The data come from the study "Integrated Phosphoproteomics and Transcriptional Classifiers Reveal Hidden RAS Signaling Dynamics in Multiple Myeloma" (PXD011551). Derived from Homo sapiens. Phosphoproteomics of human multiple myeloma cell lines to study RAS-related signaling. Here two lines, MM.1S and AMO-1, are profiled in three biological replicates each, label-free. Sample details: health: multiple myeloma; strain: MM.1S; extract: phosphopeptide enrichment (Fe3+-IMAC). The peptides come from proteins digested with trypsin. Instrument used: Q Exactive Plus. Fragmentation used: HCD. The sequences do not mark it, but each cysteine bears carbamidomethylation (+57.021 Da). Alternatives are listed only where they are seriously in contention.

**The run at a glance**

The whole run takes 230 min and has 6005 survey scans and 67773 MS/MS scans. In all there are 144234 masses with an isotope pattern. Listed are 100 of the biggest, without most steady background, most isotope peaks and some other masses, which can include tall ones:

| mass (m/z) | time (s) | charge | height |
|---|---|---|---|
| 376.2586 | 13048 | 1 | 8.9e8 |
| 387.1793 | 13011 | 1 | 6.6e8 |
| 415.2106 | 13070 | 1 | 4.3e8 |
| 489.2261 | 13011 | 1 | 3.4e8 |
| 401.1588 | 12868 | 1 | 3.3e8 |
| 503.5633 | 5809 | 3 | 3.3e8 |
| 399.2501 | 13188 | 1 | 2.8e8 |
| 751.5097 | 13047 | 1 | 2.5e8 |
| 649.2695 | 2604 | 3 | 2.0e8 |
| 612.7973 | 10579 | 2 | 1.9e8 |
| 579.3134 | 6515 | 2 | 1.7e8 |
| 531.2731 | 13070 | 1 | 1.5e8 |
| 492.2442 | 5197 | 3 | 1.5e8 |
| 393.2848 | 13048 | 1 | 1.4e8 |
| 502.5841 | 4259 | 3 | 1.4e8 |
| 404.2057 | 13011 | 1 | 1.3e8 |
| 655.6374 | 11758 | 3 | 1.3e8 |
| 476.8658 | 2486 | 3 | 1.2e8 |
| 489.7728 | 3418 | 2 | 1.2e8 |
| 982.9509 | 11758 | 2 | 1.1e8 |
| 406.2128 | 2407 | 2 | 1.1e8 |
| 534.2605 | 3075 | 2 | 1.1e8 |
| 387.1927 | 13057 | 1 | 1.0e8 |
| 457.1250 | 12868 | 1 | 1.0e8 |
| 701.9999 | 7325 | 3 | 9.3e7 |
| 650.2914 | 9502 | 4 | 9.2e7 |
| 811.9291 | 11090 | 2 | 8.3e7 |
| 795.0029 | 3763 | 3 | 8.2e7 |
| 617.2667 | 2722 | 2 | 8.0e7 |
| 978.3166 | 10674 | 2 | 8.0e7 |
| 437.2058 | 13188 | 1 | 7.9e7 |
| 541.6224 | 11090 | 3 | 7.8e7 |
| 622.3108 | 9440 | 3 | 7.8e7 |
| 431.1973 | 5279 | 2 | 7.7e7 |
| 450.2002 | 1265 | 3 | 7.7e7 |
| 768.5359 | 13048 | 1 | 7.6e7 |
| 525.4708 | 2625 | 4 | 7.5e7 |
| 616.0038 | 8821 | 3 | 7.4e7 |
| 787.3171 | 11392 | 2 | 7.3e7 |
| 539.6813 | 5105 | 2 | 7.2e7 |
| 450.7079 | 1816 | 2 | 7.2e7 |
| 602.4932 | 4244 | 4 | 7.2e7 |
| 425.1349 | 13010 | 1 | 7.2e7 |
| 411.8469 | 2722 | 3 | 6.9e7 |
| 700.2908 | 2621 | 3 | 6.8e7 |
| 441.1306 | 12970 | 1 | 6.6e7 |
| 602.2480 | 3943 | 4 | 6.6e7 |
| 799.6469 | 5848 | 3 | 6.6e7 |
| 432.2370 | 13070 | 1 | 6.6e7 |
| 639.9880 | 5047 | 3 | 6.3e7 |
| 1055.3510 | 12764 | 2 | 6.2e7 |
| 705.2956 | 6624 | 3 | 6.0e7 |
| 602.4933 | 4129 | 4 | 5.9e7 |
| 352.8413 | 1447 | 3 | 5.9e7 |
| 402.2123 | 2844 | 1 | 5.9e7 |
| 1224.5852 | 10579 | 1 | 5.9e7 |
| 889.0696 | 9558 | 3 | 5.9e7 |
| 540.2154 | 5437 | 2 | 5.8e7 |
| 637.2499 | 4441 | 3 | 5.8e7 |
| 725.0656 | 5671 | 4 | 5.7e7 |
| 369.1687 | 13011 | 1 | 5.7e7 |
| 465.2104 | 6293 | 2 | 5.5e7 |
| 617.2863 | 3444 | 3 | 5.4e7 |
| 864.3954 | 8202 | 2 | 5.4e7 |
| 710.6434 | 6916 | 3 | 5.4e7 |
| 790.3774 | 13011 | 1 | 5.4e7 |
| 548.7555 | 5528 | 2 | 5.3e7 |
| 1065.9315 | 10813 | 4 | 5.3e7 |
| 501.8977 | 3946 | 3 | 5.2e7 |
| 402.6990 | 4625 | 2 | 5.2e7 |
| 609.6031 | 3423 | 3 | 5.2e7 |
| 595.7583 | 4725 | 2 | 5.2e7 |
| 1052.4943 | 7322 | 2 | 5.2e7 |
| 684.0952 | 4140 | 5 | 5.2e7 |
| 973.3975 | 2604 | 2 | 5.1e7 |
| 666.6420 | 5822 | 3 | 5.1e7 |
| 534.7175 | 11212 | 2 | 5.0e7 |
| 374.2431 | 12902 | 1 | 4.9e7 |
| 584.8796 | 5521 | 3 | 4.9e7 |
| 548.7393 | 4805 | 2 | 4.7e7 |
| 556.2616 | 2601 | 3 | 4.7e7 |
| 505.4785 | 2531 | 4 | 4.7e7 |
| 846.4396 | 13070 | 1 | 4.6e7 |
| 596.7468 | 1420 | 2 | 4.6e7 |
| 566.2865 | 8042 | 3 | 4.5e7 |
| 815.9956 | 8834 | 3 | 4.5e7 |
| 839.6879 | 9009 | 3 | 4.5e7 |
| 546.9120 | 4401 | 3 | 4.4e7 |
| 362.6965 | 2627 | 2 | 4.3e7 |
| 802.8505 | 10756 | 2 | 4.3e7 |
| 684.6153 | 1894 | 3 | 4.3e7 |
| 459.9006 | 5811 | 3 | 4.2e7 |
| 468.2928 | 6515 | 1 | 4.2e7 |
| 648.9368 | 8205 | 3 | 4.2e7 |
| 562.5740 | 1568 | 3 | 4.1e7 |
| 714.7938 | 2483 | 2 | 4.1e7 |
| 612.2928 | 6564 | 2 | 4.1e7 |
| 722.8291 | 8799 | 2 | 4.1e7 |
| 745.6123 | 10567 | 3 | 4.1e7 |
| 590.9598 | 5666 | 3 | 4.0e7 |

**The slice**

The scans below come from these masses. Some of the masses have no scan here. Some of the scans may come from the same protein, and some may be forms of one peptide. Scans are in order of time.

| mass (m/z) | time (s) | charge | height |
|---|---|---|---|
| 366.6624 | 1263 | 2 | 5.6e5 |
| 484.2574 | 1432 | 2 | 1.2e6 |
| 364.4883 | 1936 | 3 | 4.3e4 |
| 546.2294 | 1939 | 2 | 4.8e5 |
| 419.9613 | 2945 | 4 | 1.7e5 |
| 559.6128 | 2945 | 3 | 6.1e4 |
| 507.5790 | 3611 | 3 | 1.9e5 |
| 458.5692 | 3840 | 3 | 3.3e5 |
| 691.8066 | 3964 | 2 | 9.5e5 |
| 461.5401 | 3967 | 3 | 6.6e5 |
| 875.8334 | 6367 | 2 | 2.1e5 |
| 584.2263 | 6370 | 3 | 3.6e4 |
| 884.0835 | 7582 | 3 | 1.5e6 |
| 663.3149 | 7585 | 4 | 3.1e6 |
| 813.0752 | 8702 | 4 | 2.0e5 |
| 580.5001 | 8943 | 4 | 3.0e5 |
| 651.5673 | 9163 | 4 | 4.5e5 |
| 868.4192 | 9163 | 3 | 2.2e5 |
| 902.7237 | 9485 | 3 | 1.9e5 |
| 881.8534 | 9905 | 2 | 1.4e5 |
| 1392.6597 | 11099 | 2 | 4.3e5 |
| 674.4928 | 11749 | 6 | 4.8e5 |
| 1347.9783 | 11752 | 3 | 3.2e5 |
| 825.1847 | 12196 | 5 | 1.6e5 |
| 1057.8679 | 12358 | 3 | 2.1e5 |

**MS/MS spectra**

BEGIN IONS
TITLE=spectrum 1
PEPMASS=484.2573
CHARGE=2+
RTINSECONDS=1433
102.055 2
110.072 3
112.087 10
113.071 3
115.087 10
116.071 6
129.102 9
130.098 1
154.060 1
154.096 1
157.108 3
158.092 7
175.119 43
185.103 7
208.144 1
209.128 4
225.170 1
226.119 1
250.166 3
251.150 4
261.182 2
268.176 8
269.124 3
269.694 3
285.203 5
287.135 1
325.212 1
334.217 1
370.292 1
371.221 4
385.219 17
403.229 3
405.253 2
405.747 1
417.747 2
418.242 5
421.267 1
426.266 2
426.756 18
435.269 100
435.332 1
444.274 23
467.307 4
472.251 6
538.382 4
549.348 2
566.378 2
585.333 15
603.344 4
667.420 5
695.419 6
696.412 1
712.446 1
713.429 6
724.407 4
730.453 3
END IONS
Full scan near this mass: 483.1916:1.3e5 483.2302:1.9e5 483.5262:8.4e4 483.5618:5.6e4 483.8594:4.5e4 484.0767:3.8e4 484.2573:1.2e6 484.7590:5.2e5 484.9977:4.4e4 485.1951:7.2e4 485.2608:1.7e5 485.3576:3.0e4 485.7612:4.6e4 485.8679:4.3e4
Suggested sequence: KRLS[+79.9663]VER (99%)
Peak identities: 102.055 = E immonium; 112.087 = R-NH3 immonium; 157.108 = y1-H2O; 158.092 = y1-NH3; 175.119 = y1; 268.176 = b2-NH3; 285.203 = b2; 287.135 = y2-NH3; 370.292 = a3; 371.221 = y6-H3PO4++; 385.219 = y3-H2O; 403.229 = y3; 435.269 = precursor-H3PO4++; 467.307 = b4-H3PO4; 472.251 = y4-H3PO4; 566.378 = b5-H3PO4; 585.333 = y5-H3PO4; 695.419 = b6-H3PO4

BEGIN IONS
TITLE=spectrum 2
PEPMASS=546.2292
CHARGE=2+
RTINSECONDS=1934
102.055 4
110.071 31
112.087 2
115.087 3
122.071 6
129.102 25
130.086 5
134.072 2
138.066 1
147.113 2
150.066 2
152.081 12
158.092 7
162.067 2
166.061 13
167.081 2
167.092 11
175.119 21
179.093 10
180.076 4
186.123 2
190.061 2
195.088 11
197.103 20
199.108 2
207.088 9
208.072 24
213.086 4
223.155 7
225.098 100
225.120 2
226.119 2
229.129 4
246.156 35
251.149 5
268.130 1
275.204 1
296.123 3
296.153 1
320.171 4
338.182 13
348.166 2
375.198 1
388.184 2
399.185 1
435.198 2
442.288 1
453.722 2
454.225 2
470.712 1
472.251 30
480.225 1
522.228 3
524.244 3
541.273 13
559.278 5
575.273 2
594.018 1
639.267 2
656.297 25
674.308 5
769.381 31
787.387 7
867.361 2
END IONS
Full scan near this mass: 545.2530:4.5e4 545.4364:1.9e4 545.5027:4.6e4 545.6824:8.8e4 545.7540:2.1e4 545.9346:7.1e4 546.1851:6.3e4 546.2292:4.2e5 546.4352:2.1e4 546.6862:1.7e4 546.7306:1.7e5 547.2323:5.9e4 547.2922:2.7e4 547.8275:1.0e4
Suggested sequence: SHLDS[+79.9663]PEAR (99%)
Peak identities: 102.055 = E immonium; 110.071 = H immonium; 112.087 = R-NH3 immonium; 158.092 = y1-NH3; 175.119 = y1; 197.103 = a2; 207.088 = b2-H2O; 223.155 = internal HL-CO; 225.098 = b2; 229.129 = y2-NH3; 246.156 = y2; 251.149 = internal HL; 320.171 = b3-H2O; 338.182 = b3; 375.198 = y3; 435.198 = b4-H2O; 453.722 = y8-H3PO4++; 454.225 = y8-H3PO4++ iso1; 472.251 = y4; 522.228 = b5-H3PO4; 541.273 = y5-H3PO4; 656.297 = y6-H3PO4; 769.381 = y7-H3PO4; 867.361 = y7

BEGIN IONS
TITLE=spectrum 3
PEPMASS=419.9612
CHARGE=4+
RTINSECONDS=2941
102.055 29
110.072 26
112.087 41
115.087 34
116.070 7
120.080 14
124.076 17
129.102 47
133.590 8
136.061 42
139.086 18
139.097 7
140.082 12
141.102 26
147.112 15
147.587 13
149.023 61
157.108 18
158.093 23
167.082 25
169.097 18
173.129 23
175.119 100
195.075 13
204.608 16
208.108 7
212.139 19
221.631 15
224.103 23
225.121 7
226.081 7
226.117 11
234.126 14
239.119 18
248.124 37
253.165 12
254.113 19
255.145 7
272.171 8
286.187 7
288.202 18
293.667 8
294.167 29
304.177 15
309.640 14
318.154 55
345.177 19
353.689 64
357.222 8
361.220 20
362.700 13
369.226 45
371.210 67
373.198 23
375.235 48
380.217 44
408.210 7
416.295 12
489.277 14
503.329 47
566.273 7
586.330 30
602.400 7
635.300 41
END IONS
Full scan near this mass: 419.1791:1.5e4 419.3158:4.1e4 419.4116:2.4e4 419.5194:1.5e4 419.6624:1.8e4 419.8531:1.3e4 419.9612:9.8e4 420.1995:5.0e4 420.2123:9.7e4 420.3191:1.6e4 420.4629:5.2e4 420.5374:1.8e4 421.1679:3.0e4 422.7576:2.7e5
Suggested sequence: RHNSAS[+79.9663]VENVSLRK (90%) / RHNS[+79.9663]ASVENVSLRK (10%)
Peak identities for the first candidate: 102.055 = E immonium; 110.072 = H immonium; 112.087 = R-NH3 immonium; 129.102 = y1-H2O; 147.112 = y1; 147.587 = b2++; 204.608 = b3++; 239.119 = b4-H2O++; 248.124 = b4++; 286.187 = y2-NH3; 294.167 = b2; 318.154 = b6-H3PO4++; 357.222 = internal SLR; 380.217 = a3; 408.210 = b3; 416.295 = y3; 503.329 = y4; 566.273 = b5; 586.330 = y11-H3PO4++; 602.400 = y5; 635.300 = b6-H3PO4

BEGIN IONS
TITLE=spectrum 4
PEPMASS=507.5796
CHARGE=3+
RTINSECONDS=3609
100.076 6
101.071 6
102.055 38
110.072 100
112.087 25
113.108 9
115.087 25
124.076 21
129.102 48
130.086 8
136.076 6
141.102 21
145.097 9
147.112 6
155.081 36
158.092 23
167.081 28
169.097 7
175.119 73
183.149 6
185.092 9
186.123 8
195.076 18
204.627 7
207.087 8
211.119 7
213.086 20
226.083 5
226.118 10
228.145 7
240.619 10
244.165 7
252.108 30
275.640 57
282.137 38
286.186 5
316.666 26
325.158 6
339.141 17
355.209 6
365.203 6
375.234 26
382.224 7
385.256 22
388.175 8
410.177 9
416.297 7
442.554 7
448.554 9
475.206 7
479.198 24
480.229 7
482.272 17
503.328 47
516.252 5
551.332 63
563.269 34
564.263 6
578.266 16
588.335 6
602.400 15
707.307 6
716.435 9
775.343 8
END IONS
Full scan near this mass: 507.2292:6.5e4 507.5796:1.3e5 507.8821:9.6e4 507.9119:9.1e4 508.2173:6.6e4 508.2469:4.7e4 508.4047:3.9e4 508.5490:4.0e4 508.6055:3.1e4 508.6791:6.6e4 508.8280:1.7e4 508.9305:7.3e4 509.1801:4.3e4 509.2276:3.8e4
Compared with scan 3, the neutral mass is about 156.10 Da lighter. Shared peaks include scan 3's y1, y3, y4 and y5. Shifted by that mass: scan 3's b3 to 252.108 (b2 here), b5 to 410.177 (b4 here).
Suggested sequence: HNSAS[+79.9663]VENVSLRK (98%)
Peak identities: 102.055 = E immonium; 110.072 = H immonium; 112.087 = R-NH3 immonium; 129.102 = y1-H2O; 130.086 = y1-NH3; 147.112 = y1; 252.108 = b2; 286.186 = y2-NH3; 339.141 = b3; 410.177 = b4; 416.297 = y3; 479.198 = b5-H3PO4; 503.328 = y4; 578.266 = b6-H3PO4; 602.400 = y5; 707.307 = b7-H3PO4; 716.435 = y6

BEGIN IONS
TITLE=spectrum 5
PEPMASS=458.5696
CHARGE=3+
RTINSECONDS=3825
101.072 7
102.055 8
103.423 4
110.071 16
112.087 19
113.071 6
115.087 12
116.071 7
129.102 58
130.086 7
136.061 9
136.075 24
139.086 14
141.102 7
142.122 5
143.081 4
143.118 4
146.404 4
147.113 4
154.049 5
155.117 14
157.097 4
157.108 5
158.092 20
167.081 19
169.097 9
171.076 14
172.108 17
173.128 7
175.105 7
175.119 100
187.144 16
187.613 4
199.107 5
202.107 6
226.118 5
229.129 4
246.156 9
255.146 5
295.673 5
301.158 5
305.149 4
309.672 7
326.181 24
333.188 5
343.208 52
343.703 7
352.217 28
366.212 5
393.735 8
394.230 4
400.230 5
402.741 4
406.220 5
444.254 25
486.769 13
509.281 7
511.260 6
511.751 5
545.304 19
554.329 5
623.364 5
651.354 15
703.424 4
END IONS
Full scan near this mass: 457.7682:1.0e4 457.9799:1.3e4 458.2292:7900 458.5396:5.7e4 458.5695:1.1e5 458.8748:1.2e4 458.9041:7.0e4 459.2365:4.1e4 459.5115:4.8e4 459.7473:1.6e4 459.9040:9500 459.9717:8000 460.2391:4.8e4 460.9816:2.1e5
Suggested sequence: KRTYS[+79.9663]LTTPAR (80%) / KRT[+79.9663]YSLTTPAR (15%)
Peak identities for the first candidate: 112.087 = R-NH3 immonium; 136.075 = Y immonium; 157.108 = y1-H2O; 158.092 = y1-NH3; 172.108 = y3++; 175.119 = y1; 229.129 = y2-NH3; 246.156 = y2; 309.672 = b5-H3PO4++; 326.181 = y3-NH3; 343.208 = y3; 366.212 = b6-H3PO4++; 444.254 = y4; 545.304 = y5

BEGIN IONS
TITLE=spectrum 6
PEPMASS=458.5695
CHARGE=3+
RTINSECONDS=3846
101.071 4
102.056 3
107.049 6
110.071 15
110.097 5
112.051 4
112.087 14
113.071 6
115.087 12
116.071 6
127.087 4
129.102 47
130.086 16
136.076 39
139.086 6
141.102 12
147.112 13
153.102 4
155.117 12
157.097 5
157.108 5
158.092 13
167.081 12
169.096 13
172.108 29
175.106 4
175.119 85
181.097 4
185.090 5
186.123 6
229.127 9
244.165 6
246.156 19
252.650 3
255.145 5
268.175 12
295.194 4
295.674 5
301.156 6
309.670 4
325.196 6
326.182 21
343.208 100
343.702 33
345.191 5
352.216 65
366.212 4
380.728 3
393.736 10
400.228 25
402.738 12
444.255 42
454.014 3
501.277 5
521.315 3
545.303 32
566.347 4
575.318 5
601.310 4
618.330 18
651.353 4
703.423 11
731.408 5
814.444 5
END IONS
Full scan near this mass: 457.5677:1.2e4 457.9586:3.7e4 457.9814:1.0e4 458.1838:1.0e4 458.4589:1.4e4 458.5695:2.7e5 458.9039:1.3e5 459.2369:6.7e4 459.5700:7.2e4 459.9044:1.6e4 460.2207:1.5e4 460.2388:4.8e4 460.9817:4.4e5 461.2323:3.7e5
Suggested sequence: KRTYS[+79.9663]LTTPAR (85%) / KRT[+79.9663]YSLTTPAR (10%)
Peak identities for the first candidate: 112.087 = R-NH3 immonium; 136.076 = Y immonium; 141.102 = internal PA-CO; 157.108 = y1-H2O; 158.092 = y1-NH3; 169.096 = internal PA; 172.108 = y3++; 175.119 = y1; 229.127 = y2-NH3; 246.156 = y2; 268.175 = b2-NH3; 309.670 = b5-H3PO4++; 325.196 = y3-H2O; 326.182 = y3-NH3; 343.208 = y3; 366.212 = b6-H3PO4++; 444.255 = y4; 545.303 = y5; 618.330 = b5-H3PO4

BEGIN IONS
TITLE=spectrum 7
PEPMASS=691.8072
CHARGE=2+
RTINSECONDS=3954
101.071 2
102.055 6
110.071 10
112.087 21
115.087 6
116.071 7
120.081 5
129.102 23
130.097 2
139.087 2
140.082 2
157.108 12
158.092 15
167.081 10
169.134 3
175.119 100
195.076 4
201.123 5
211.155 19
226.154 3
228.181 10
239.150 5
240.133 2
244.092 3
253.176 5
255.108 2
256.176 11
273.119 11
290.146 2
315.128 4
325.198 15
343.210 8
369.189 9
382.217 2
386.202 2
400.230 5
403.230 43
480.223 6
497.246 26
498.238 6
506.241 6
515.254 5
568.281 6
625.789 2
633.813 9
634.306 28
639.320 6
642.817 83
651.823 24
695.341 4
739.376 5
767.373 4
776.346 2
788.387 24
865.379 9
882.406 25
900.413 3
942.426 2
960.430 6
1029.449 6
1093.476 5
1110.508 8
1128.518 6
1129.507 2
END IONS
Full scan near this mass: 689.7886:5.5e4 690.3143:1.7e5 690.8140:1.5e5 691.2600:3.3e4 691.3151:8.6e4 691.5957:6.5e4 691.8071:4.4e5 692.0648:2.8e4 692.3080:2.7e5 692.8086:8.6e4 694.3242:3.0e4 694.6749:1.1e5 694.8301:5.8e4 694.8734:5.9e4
Suggested sequence: RVS[+79.9663]GDAAQDLDR (99%)
Peak identities: 101.071 = Q immonium; 112.087 = R-NH3 immonium; 157.108 = y1-H2O; 158.092 = y1-NH3; 175.119 = y1; 228.181 = a2; 239.150 = b2-NH3; 244.092 = internal QD; 256.176 = b2; 273.119 = y2-NH3; 290.146 = y2; 315.128 = internal AQD; 325.198 = b3-H3PO4; 382.217 = b4-H3PO4; 386.202 = y3-NH3; 403.230 = y3; 497.246 = b5-H3PO4; 568.281 = b6-H3PO4; 639.320 = b7-H3PO4; 642.817 = precursor-H3PO4++; 767.373 = b8-H3PO4; 788.387 = y7; 882.406 = b9-H3PO4; 942.426 = y9-H2O; 960.430 = y9; 1029.449 = y10-H3PO4; 1093.476 = b10; 1110.508 = b11-H3PO4; 1128.518 = y11-H3PO4

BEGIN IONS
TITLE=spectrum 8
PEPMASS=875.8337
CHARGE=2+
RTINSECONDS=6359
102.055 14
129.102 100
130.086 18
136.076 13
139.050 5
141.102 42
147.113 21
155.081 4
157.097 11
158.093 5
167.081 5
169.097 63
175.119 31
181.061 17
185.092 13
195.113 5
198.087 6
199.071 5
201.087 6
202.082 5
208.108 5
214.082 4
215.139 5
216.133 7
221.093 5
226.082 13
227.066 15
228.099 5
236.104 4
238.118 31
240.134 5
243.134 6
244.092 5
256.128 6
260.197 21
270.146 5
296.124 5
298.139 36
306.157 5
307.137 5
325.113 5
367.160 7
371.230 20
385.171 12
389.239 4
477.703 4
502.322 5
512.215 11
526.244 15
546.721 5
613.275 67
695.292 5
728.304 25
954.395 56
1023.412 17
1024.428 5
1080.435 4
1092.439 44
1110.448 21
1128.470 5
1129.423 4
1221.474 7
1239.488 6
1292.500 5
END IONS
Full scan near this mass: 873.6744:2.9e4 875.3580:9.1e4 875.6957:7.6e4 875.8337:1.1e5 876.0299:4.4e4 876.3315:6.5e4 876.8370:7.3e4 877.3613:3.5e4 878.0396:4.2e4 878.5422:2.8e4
Suggested sequence: ASSPAESS[+79.9663]PEDSGYMR (95%)
Peak identities: 102.055 = E immonium; 136.076 = Y immonium; 158.093 = y1-NH3; 175.119 = y1; 228.099 = b3-H2O; 238.118 = internal SPA-H2O; 256.128 = internal SPA; 298.139 = internal PAE; 306.157 = y2; 385.171 = internal SPAE; 477.703 = y8++; 512.215 = y9-H3PO4++; 526.244 = y4; 613.275 = y5; 728.304 = y6; 954.395 = y8; 1023.412 = y9-H3PO4; 1110.448 = y10-H3PO4; 1239.488 = y11-H3PO4

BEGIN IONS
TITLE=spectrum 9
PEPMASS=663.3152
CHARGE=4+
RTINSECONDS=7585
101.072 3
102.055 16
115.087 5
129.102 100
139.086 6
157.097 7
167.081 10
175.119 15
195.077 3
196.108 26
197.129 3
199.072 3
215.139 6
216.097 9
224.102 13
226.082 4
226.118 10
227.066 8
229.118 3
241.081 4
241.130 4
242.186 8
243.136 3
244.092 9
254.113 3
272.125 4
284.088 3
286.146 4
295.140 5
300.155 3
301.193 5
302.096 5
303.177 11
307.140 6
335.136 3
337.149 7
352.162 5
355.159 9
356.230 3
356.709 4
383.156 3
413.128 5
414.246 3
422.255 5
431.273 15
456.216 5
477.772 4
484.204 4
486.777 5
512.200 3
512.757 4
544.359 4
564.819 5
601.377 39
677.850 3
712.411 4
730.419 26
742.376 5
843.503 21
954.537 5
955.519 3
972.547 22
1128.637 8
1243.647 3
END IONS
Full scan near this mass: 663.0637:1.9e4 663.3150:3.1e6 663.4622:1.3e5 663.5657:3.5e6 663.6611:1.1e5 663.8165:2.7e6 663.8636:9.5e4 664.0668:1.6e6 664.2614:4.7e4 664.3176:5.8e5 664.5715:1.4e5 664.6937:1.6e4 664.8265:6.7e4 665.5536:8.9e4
Suggested sequence: IKNENTEGS[+79.9663]PQEDGVELEGLKQR (90%) / IKNENT[+79.9663]EGSPQEDGVELEGLKQR (10%)
Peak identities for the first candidate: 101.072 = Q immonium; 102.055 = E immonium; 129.102 = internal GV-CO; 157.097 = internal GV; 175.119 = y1; 216.097 = internal NT; 226.082 = internal NE-H2O; 226.118 = internal PQ; 229.118 = internal VE; 242.186 = b2; 243.136 = b4++; 244.092 = internal NE; 272.125 = internal DGV; 284.088 = internal EDG-H2O; 300.155 = internal LEG; 301.193 = y5++; 302.096 = internal EDG; 303.177 = y2; 337.149 = internal PQE-H2O; 355.159 = internal PQE; 356.230 = b3; 356.709 = y6-H2O++; 414.246 = y3-NH3; 422.255 = y7++; 431.273 = y3; 477.772 = y8-H2O++; 486.777 = y8++; 544.359 = y4; 564.819 = y10++; 601.377 = y5; 677.850 = y12-H2O++; 712.411 = y6-H2O; 730.419 = y6; 742.376 = y13-NH3++; 843.503 = y7; 954.537 = y8-H2O; 955.519 = y8-NH3; 972.547 = y8; 1128.637 = y10

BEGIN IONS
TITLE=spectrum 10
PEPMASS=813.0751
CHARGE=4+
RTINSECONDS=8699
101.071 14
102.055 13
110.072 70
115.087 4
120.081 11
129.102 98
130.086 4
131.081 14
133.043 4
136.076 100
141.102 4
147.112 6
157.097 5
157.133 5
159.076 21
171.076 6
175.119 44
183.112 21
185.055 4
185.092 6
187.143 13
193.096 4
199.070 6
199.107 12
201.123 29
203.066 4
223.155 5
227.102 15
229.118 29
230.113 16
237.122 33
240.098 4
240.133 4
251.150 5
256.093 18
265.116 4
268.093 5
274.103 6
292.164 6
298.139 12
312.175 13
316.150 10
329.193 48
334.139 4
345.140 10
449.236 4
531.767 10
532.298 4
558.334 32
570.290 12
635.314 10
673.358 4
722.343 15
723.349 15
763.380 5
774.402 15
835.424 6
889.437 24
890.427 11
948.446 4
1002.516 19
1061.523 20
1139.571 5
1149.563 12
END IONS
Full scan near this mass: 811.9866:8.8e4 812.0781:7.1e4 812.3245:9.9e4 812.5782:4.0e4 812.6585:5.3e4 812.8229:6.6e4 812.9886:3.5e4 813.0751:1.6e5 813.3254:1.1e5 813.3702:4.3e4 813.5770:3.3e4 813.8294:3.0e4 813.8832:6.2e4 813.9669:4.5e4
Suggested sequence: no peptide assigned

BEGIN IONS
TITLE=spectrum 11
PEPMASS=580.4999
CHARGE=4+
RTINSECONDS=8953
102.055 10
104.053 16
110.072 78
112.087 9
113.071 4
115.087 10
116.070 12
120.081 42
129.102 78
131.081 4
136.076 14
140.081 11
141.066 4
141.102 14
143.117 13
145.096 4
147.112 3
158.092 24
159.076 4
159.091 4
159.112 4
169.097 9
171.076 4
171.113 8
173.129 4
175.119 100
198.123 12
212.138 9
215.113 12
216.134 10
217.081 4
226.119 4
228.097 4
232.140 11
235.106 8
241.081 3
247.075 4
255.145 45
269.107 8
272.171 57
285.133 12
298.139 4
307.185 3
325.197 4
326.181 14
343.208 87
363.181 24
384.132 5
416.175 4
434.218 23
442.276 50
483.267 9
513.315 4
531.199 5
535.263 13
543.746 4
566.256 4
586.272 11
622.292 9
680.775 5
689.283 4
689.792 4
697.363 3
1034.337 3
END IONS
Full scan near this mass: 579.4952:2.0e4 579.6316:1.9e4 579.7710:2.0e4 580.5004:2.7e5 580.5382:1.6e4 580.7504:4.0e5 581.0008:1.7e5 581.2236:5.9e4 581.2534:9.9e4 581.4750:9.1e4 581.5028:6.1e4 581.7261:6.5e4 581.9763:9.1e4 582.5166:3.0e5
Suggested sequence: KSKGESDDFHMDFDS[+79.9663]AVAPR (85%)
Peak identities: 102.055 = E immonium; 104.053 = M immonium; 110.072 = H immonium; 112.087 = R-NH3 immonium; 120.081 = F immonium; 141.102 = internal AP-CO; 143.117 = internal AV-CO; 158.092 = y1-NH3; 169.097 = internal AP; 171.113 = internal AV; 175.119 = y1; 198.123 = b2-H2O; 216.134 = b2; 217.081 = internal ES; 247.075 = internal MD; 255.145 = y2-NH3; 269.107 = internal HM; 272.171 = y2; 285.133 = internal FH; 325.197 = y3-H2O; 326.181 = y3-NH3; 343.208 = y3; 384.132 = internal HMD; 416.175 = internal FHM; 442.276 = y4; 513.315 = y5; 531.199 = internal DFHM; 566.256 = b10++; 680.775 = b12-NH3++; 689.283 = b12++; 697.363 = y7-H3PO4

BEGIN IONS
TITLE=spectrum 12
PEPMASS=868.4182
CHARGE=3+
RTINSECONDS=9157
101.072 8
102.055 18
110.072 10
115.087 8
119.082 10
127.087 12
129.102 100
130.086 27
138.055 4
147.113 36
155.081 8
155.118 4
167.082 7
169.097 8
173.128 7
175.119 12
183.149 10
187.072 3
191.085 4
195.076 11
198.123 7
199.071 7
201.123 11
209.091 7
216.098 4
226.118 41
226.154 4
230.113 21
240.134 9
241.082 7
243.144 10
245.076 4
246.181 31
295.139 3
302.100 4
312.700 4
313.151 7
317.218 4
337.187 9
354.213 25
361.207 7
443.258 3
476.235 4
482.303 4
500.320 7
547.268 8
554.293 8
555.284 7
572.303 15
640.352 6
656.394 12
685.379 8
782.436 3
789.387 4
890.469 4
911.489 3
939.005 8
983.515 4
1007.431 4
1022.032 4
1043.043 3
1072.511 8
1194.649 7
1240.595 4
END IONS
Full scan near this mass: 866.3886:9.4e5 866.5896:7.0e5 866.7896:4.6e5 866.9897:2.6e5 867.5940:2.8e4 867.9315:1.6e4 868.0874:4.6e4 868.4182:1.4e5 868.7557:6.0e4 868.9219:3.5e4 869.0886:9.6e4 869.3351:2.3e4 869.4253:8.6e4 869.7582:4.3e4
Suggested sequence: LSNKELKPQKS[+79.9663]VVS[+79.9663]DLEADDVK isolated at M+1 (95%)
Peak identities: 101.072 = Q immonium; 102.055 = E immonium; 129.102 = y1-H2O; 130.086 = y1-NH3; 147.113 = y1; 173.128 = a2; 201.123 = b2; 246.181 = y2; 302.100 = internal ADD; 354.213 = internal KPQ; 361.207 = y3; 443.258 = b4; 476.235 = y4; 547.268 = y5; 554.293 = b5-H2O; 555.284 = b5-NH3; 572.303 = b5; 685.379 = b6; 789.387 = y7; 1072.511 = y10-H3PO4

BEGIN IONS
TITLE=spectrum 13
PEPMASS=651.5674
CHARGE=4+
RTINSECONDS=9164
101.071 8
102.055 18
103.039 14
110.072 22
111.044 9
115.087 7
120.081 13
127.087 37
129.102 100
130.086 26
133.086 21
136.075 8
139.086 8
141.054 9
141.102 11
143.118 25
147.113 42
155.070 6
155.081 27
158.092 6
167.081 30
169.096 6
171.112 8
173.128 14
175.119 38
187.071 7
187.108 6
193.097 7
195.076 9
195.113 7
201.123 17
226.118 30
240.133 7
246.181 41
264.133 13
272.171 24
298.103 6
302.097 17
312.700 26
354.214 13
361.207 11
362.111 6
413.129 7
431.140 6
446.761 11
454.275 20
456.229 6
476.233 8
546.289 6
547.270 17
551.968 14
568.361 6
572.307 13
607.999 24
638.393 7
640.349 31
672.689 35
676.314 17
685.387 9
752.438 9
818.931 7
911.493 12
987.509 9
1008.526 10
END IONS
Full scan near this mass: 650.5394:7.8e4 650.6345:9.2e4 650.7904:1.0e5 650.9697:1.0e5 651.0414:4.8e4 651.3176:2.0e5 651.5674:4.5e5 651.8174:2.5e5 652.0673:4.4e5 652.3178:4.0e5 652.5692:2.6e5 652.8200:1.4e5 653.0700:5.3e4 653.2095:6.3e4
Suggested sequence: LSNKELKPQKS[+79.9663]VVS[+79.9663]DLEADDVK isolated at M+1 (90%)
Peak identities: 101.071 = Q immonium; 102.055 = E immonium; 129.102 = y1-H2O; 130.086 = y1-NH3; 147.113 = y1; 173.128 = a2; 201.123 = b2; 246.181 = y2; 302.097 = internal ADD; 354.214 = internal KPQ; 361.207 = y3; 431.140 = internal EADD; 476.233 = y4; 547.270 = y5; 572.307 = b5; 676.314 = y6; 685.387 = b6

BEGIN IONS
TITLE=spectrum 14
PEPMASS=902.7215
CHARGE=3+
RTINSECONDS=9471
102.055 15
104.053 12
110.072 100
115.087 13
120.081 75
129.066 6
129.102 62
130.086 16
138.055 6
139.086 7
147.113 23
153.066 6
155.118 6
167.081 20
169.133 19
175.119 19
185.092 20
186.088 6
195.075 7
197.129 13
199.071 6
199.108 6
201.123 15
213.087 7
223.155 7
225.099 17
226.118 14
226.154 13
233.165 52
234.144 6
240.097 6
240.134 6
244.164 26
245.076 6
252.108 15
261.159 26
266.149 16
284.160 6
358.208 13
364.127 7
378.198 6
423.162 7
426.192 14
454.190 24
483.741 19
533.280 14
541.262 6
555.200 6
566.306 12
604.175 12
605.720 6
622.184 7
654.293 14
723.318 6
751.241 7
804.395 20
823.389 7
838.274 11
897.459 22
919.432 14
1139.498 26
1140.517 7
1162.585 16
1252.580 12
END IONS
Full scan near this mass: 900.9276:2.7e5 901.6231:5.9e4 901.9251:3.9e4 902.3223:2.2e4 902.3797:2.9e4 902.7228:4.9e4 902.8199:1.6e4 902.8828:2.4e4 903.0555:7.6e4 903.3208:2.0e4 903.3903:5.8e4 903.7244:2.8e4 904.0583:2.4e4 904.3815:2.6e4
Suggested sequence: HSS[+79.9663]ETFSSTTTVTPVS[+79.9663]PSFAHNPK (70%) / HSSET[+79.9663]FSSTTTVTPVS[+79.9663]PSFAHNPK (5%)
Peak identities for the first candidate: 102.055 = E immonium; 110.072 = H immonium; 120.081 = F immonium; 129.102 = y1-H2O; 130.086 = y1-NH3; 147.113 = y1; 167.081 = internal PS-H2O; 169.133 = internal PV-CO; 185.092 = internal PS; 197.129 = internal PV; 199.108 = internal TP; 201.123 = internal TV; 225.099 = b2; 226.154 = y2-H2O; 244.164 = y2; 252.108 = internal HN; 358.208 = y3; 364.127 = internal PVS[+79.9663]; 423.162 = b4-H3PO4; 483.741 = y9-H3PO4++; 533.280 = y10-H3PO4++; 566.306 = y5; 604.175 = b5-H2O; 622.184 = b5; 751.241 = b6-H2O; 823.389 = y15-NH3++; 838.274 = b7-H2O; 897.459 = y8

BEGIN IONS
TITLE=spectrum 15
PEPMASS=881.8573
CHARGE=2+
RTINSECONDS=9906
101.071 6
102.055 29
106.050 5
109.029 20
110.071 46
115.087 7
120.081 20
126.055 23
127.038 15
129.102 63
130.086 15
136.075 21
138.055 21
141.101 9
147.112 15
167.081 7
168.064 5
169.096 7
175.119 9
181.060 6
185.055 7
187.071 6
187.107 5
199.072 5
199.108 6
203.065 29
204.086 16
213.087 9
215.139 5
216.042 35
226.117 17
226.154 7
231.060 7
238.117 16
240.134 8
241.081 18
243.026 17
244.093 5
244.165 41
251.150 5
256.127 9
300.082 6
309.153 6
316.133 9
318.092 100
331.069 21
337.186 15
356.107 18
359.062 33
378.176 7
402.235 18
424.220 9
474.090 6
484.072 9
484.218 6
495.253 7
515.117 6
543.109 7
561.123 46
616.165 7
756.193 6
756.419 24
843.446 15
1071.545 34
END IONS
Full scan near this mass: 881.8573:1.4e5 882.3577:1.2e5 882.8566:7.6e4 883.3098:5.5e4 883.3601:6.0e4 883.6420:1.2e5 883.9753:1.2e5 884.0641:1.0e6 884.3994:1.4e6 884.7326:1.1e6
Suggested sequence: SDDY[+79.9663]MPMSPASVSAPK (98%)
Peak identities: 129.102 = y1-H2O; 130.086 = y1-NH3; 136.075 = Y immonium; 147.112 = y1; 185.055 = b2-H2O; 203.065 = b2; 216.042 = Y(ph) immonium; 226.154 = y2-H2O; 238.117 = internal SPA-H2O; 244.165 = y2; 256.127 = internal SPA; 300.082 = b3-H2O; 316.133 = internal PMS; 318.092 = b3; 402.235 = y4; 474.090 = internal DDY[+79.9663]; 484.218 = internal PMSPA; 543.109 = b4-H2O; 561.123 = b4; 756.419 = y8; 843.446 = y9; 1071.545 = y11

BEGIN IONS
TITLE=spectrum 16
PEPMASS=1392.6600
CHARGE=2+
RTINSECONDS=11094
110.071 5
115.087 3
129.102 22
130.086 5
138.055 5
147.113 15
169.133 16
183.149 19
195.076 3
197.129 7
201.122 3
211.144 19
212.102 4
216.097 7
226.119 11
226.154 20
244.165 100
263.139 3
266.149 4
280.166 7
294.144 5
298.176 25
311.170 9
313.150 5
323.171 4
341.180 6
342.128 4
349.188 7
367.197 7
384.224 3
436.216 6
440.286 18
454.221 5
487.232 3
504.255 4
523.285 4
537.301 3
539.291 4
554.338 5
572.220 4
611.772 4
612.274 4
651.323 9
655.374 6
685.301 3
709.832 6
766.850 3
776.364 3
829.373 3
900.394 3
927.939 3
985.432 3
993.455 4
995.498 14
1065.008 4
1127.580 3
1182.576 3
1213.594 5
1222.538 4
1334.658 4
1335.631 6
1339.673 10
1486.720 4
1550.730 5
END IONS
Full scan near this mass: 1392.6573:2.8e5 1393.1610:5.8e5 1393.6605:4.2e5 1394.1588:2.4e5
Suggested sequence: GSVPLSSS[+79.9663]PPATHFPDETEITNPVPK (45%) / GS[+79.9663]VPLSSSPPATHFPDETEITNPVPK (20%) / GSVPLS[+79.9663]SSPPATHFPDETEITNPVPK (15%) / GSVPLSS[+79.9663]SPPATHFPDETEITNPVPK (10%)
Peak identities for the first candidate: 110.071 = H immonium; 129.102 = y1-H2O; 130.086 = y1-NH3; 147.113 = y1; 169.133 = internal VP-CO; 183.149 = internal PL-CO; 197.129 = internal VP; 201.122 = internal LS; 211.144 = internal PL; 212.102 = internal NP; 216.097 = internal TN; 226.119 = b3-H2O; 226.154 = y2-H2O; 244.165 = y2; 266.149 = internal PPA; 280.166 = internal PLS-H2O; 298.176 = internal PLS; 311.170 = internal NPV; 313.150 = internal TNP; 323.171 = b4-H2O; 341.180 = b4; 342.128 = internal PDE; 367.197 = internal PPAT; 440.286 = y4; 504.255 = internal PPATH; 523.285 = b6-H2O; 537.301 = y5-NH3; 554.338 = y5; 572.220 = internal PDETE; 651.323 = internal PPATHF; 655.374 = y6; 685.301 = internal PDETEI; 829.373 = b16++; 995.498 = y18++; 1127.580 = y10; 1339.673 = y12; 1486.720 = y13

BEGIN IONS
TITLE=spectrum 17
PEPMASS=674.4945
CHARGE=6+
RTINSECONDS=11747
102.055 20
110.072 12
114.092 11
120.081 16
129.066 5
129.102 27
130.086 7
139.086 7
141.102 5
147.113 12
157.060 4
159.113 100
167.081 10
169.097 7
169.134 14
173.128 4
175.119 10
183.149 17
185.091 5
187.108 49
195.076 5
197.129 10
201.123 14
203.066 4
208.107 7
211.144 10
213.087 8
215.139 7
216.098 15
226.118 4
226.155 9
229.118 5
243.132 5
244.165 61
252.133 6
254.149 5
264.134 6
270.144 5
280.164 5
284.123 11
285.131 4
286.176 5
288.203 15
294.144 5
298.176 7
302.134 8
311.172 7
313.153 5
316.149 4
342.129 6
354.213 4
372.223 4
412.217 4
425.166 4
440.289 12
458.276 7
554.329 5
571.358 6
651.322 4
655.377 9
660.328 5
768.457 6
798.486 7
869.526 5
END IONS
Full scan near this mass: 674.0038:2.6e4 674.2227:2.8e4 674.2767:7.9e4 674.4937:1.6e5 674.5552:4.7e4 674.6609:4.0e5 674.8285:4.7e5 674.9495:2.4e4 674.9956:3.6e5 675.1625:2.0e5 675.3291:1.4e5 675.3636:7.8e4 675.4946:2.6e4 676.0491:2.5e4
Suggested sequence: SVVSDLEADDVKGSVPLSSS[+79.9663]PPATHFPDETEITNPVPK (25%) / SVVSDLEADDVKGS[+79.9663]VPLSSSPPATHFPDETEITNPVPK (10%) / SVVSDLEADDVKGSVPLSS[+79.9663]SPPATHFPDETEITNPVPK (5%) / SVVSDLEADDVKGSVPLS[+79.9663]SSPPATHFPDETEITNPVPK (5%)
Peak identities for the first candidate: 102.055 = E immonium; 110.072 = H immonium; 120.081 = F immonium; 129.102 = y1-H2O; 130.086 = y1-NH3; 147.113 = y1; 159.113 = a2; 169.097 = b2-H2O; 169.134 = internal VP-CO; 173.128 = internal LS-CO; 183.149 = internal PL-CO; 185.091 = internal PD-CO; 187.108 = b2; 197.129 = internal VP; 201.123 = internal LS; 203.066 = internal SD; 211.144 = internal PL; 213.087 = internal PD; 215.139 = internal IT; 216.098 = internal TN; 226.155 = y2-H2O; 229.118 = internal DL; 243.132 = internal LE; 244.165 = y2; 252.133 = internal PAT-H2O; 270.144 = internal PAT; 280.164 = internal PLS-H2O; 284.123 = internal VSD-H2O; 286.176 = b3; 298.176 = internal PLS; 302.134 = internal VSD; 311.172 = internal NPV; 313.153 = internal TNP; 316.149 = internal SDL; 342.129 = internal PDE; 372.223 = internal VKGS; 412.217 = internal TNPV; 440.289 = y4; 554.329 = y5; 651.322 = internal PPATHF; 655.377 = y6; 768.457 = y7

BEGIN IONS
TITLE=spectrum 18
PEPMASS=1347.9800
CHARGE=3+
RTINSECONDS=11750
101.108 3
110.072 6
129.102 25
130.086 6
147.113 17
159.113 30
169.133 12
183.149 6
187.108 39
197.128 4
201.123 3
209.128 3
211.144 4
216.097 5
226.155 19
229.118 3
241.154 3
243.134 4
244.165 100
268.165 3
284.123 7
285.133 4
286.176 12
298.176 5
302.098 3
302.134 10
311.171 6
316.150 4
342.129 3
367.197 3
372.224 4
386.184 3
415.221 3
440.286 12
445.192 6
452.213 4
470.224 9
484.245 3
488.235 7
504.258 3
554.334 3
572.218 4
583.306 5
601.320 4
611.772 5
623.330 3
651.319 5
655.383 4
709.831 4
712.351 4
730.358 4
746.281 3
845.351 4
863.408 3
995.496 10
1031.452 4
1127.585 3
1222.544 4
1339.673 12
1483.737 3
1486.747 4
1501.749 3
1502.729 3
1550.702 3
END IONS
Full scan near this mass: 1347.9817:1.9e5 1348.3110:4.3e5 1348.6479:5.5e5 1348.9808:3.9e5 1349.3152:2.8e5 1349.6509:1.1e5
Suggested sequence: SVVSDLEADDVKGSVPLSSS[+79.9663]PPATHFPDETEITNPVPK (55%) / SVVSDLEADDVKGSVPLS[+79.9663]SSPPATHFPDETEITNPVPK (15%) / SVVSDLEADDVKGSVPLSS[+79.9663]SPPATHFPDETEITNPVPK (15%)
Peak identities for the first candidate: 101.108 = K immonium; 110.072 = H immonium; 129.102 = y1-H2O; 130.086 = y1-NH3; 147.113 = y1; 159.113 = a2; 169.133 = internal VP-CO; 183.149 = internal PL-CO; 187.108 = b2; 197.128 = internal VP; 201.123 = internal LS; 211.144 = internal PL; 216.097 = internal TN; 226.155 = y2-H2O; 229.118 = internal DL; 243.134 = internal LE; 244.165 = y2; 268.165 = b3-H2O; 284.123 = internal VSD-H2O; 285.133 = internal HF; 286.176 = b3; 298.176 = internal PLS; 302.098 = internal ADD; 302.134 = internal VSD; 311.171 = internal NPV; 316.150 = internal SDL; 342.129 = internal PDE; 367.197 = internal PPAT; 372.224 = internal VKGS; 386.184 = internal THF; 415.221 = internal VSDL; 440.286 = y4; 445.192 = internal SDLE; 470.224 = b5-H2O; 488.235 = b5; 504.258 = internal PPATH; 554.334 = y5; 572.218 = internal PDETE; 583.306 = b6-H2O; 601.320 = b6; 655.383 = y6; 712.351 = b7-H2O; 730.358 = b7; 995.496 = y18++; 1031.452 = b10; 1127.585 = y10; 1339.673 = y12; 1483.737 = b15-H2O; 1486.747 = y13; 1501.749 = b15

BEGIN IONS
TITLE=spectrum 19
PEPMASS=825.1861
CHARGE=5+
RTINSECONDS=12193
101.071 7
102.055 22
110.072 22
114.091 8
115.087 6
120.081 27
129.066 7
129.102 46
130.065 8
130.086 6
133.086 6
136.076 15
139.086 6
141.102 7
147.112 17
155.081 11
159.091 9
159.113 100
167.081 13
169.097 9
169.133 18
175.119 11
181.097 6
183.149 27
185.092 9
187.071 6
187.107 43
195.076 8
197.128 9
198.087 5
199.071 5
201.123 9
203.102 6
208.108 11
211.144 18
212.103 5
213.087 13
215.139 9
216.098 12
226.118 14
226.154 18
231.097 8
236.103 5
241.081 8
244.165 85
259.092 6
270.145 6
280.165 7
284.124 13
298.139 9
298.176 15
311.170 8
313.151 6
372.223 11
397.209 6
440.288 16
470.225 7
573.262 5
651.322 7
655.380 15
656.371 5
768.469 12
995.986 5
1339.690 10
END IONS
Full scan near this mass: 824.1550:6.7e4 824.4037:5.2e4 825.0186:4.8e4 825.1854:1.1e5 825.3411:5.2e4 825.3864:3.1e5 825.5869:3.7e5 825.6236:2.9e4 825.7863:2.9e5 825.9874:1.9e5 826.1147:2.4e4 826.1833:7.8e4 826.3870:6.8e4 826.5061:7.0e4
Suggested sequence: SVVS[+79.9663]DLEADDVKGSVPLSSS[+79.9663]PPATHFPDETEITNPVPK (10%) / SVVSDLEADDVKGS[+79.9663]VPLSSS[+79.9663]PPATHFPDETEITNPVPK (10%) / SVVSDLEADDVKGSVPLSS[+79.9663]S[+79.9663]PPATHFPDETEITNPVPK (5%)
Peak identities for the first candidate: 102.055 = E immonium; 110.072 = H immonium; 120.081 = F immonium; 129.102 = y1-H2O; 130.086 = y1-NH3; 147.112 = y1; 159.113 = a2; 169.097 = b2-H2O; 169.133 = internal VP-CO; 183.149 = internal PL-CO; 185.092 = internal PD-CO; 187.071 = internal AD; 187.107 = b2; 197.128 = internal VP; 198.087 = internal TN-H2O; 201.123 = internal LS; 203.102 = internal ET-CO; 211.144 = internal PL; 212.103 = internal NP; 213.087 = internal PD; 215.139 = internal IT; 216.098 = internal TN; 226.154 = y2-H2O; 231.097 = internal ET; 244.165 = y2; 270.145 = internal PAT; 280.165 = internal PLS-H2O; 298.176 = internal PLS; 311.170 = internal NPV; 313.151 = internal TNP; 372.223 = internal VKGS; 440.288 = y4; 470.225 = b5-H3PO4; 651.322 = internal PPATHF; 655.380 = y6; 768.469 = y7; 1339.690 = y12

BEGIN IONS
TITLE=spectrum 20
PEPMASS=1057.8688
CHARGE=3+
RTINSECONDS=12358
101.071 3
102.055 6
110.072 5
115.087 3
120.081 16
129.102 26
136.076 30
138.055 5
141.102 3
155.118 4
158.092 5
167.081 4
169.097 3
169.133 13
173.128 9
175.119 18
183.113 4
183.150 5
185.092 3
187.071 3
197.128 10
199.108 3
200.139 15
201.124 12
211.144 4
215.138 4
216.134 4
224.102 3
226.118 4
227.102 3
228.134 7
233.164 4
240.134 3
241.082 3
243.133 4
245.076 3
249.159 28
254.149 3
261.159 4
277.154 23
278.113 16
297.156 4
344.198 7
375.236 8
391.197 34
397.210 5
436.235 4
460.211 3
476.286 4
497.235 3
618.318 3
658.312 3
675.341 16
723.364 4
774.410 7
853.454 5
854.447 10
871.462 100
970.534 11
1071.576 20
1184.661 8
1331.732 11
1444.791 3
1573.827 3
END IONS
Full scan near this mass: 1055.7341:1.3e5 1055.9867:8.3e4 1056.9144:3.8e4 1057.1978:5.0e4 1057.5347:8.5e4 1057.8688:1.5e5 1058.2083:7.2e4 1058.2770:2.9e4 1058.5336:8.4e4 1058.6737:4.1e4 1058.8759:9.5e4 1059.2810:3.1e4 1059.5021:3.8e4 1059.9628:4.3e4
Suggested sequence: IYNISGNGS[+79.9663]PLADSKEIFLTVPVGGGESLR isolated at M+1 (55%) / IYNISGNGSPLADS[+79.9663]KEIFLTVPVGGGESLR isolated at M+1 (20%) / IYNIS[+79.9663]GNGSPLADSKEIFLTVPVGGGESLR isolated at M+1 (15%)
Peak identities for the first candidate: 102.055 = E immonium; 120.081 = F immonium; 136.076 = Y immonium; 158.092 = y1-NH3; 169.133 = internal VP-CO; 173.128 = internal IS-CO; 175.119 = y1; 183.113 = internal IS-H2O; 183.150 = internal PL-CO; 187.071 = internal AD; 197.128 = internal VP; 200.139 = internal NI-CO; 201.124 = internal IS; 211.144 = internal PL; 215.138 = internal LT; 216.134 = internal SK; 228.134 = internal NI; 233.164 = internal IF-CO; 243.133 = internal EI; 249.159 = a2; 254.149 = internal PVG; 261.159 = internal IF; 277.154 = b2; 278.113 = internal YN; 375.236 = y3; 391.197 = b3; 397.210 = internal PLAD; 436.235 = y9++; 497.235 = internal PVGGGE; 618.318 = y6; 658.312 = y7-NH3; 675.341 = y7; 774.410 = y8; 853.454 = y9-H2O; 871.462 = y9; 970.534 = y10; 1071.576 = y11; 1184.661 = y12; 1331.732 = y13

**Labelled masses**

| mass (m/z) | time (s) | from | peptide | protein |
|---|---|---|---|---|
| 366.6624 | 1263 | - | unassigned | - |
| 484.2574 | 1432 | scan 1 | KRLS[+79.9663]VER | TOP2A |
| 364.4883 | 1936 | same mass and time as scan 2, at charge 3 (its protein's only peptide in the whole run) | SHLDS[+79.9663]PEAR | RBM42 (rests on one peptide) |
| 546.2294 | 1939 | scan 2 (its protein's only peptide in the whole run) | SHLDS[+79.9663]PEAR | RBM42 (rests on one peptide) |
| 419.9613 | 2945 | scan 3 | RHNSAS[+79.9663]VENVSLRK (site uncertain) | IRS2 |
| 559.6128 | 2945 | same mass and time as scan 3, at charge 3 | RHNSAS[+79.9663]VENVSLRK (site uncertain) | IRS2 |
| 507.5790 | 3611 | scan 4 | HNSAS[+79.9663]VENVSLRK | IRS2 |
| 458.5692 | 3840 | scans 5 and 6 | KRTYS[+79.9663]LTTPAR (site uncertain) | IRS2 |
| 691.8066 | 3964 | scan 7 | RVS[+79.9663]GDAAQDLDR | IRS2 |
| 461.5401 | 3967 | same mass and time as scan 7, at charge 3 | RVS[+79.9663]GDAAQDLDR | IRS2 |
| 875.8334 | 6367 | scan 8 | ASSPAESS[+79.9663]PEDSGYMR | IRS2 |
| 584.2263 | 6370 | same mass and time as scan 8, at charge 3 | ASSPAESS[+79.9663]PEDSGYMR | IRS2 |
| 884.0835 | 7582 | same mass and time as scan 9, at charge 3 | IKNENTEGS[+79.9663]PQEDGVELEGLKQR (site uncertain) | TOP2A |
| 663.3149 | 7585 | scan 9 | IKNENTEGS[+79.9663]PQEDGVELEGLKQR (site uncertain) | TOP2A |
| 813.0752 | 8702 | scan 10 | unassigned | - |
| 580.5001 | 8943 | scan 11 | KSKGESDDFHMDFDS[+79.9663]AVAPR | TOP2A |
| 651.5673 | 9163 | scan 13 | LSNKELKPQKS[+79.9663]VVS[+79.9663]DLEADDVK isolated at M+1 | TOP2A |
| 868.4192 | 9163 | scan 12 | LSNKELKPQKS[+79.9663]VVS[+79.9663]DLEADDVK isolated at M+1 | TOP2A |
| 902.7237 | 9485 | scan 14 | HSS[+79.9663]ETFSSTTTVTPVS[+79.9663]PSFAHNPK (uncertain) | IRS2, if the peptide is right |
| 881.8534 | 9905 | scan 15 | SDDY[+79.9663]MPMSPASVSAPK | IRS2 |
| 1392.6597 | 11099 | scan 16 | GSVPLSSS[+79.9663]PPATHFPDETEITNPVPK (site uncertain) | TOP2A |
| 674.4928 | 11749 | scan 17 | SVVSDLEADDVKGSVPLSSS[+79.9663]PPATHFPDETEITNPVPK (only a guess) | TOP2A, if the peptide is right |
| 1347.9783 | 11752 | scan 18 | SVVSDLEADDVKGSVPLSSS[+79.9663]PPATHFPDETEITNPVPK (site uncertain) | TOP2A |
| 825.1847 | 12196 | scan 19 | SVVS[+79.9663]DLEADDVKGSVPLSSS[+79.9663]PPATHFPDETEITNPVPK (only a guess) | TOP2A, if the peptide is right |
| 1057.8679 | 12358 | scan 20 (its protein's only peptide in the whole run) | IYNISGNGS[+79.9663]PLADSKEIFLTVPVGGGESLR isolated at M+1 (site uncertain) | CDCA8 (rests on one peptide) |

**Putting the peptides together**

- Scans 1, 9, 11, 12, 13, 16 and 18: 6 peptides of DNA topoisomerase 2-alpha (TOP2A, P11388). These scans cover residues 26-32, 1239-1261, 1364-1411 and 1490-1509 of its 1531 residues. Scans 17 and 19 may belong here too.
- Scans 3, 4, 5, 6, 7, 8 and 15: 6 peptides of Insulin receptor substrate 2 (IRS2, Q9Y4H2). These scans cover residues 558-569, 573-583, 672-687, 729-744 and 1171-1184 of its 1338 residues. Scan 14 may belong here too.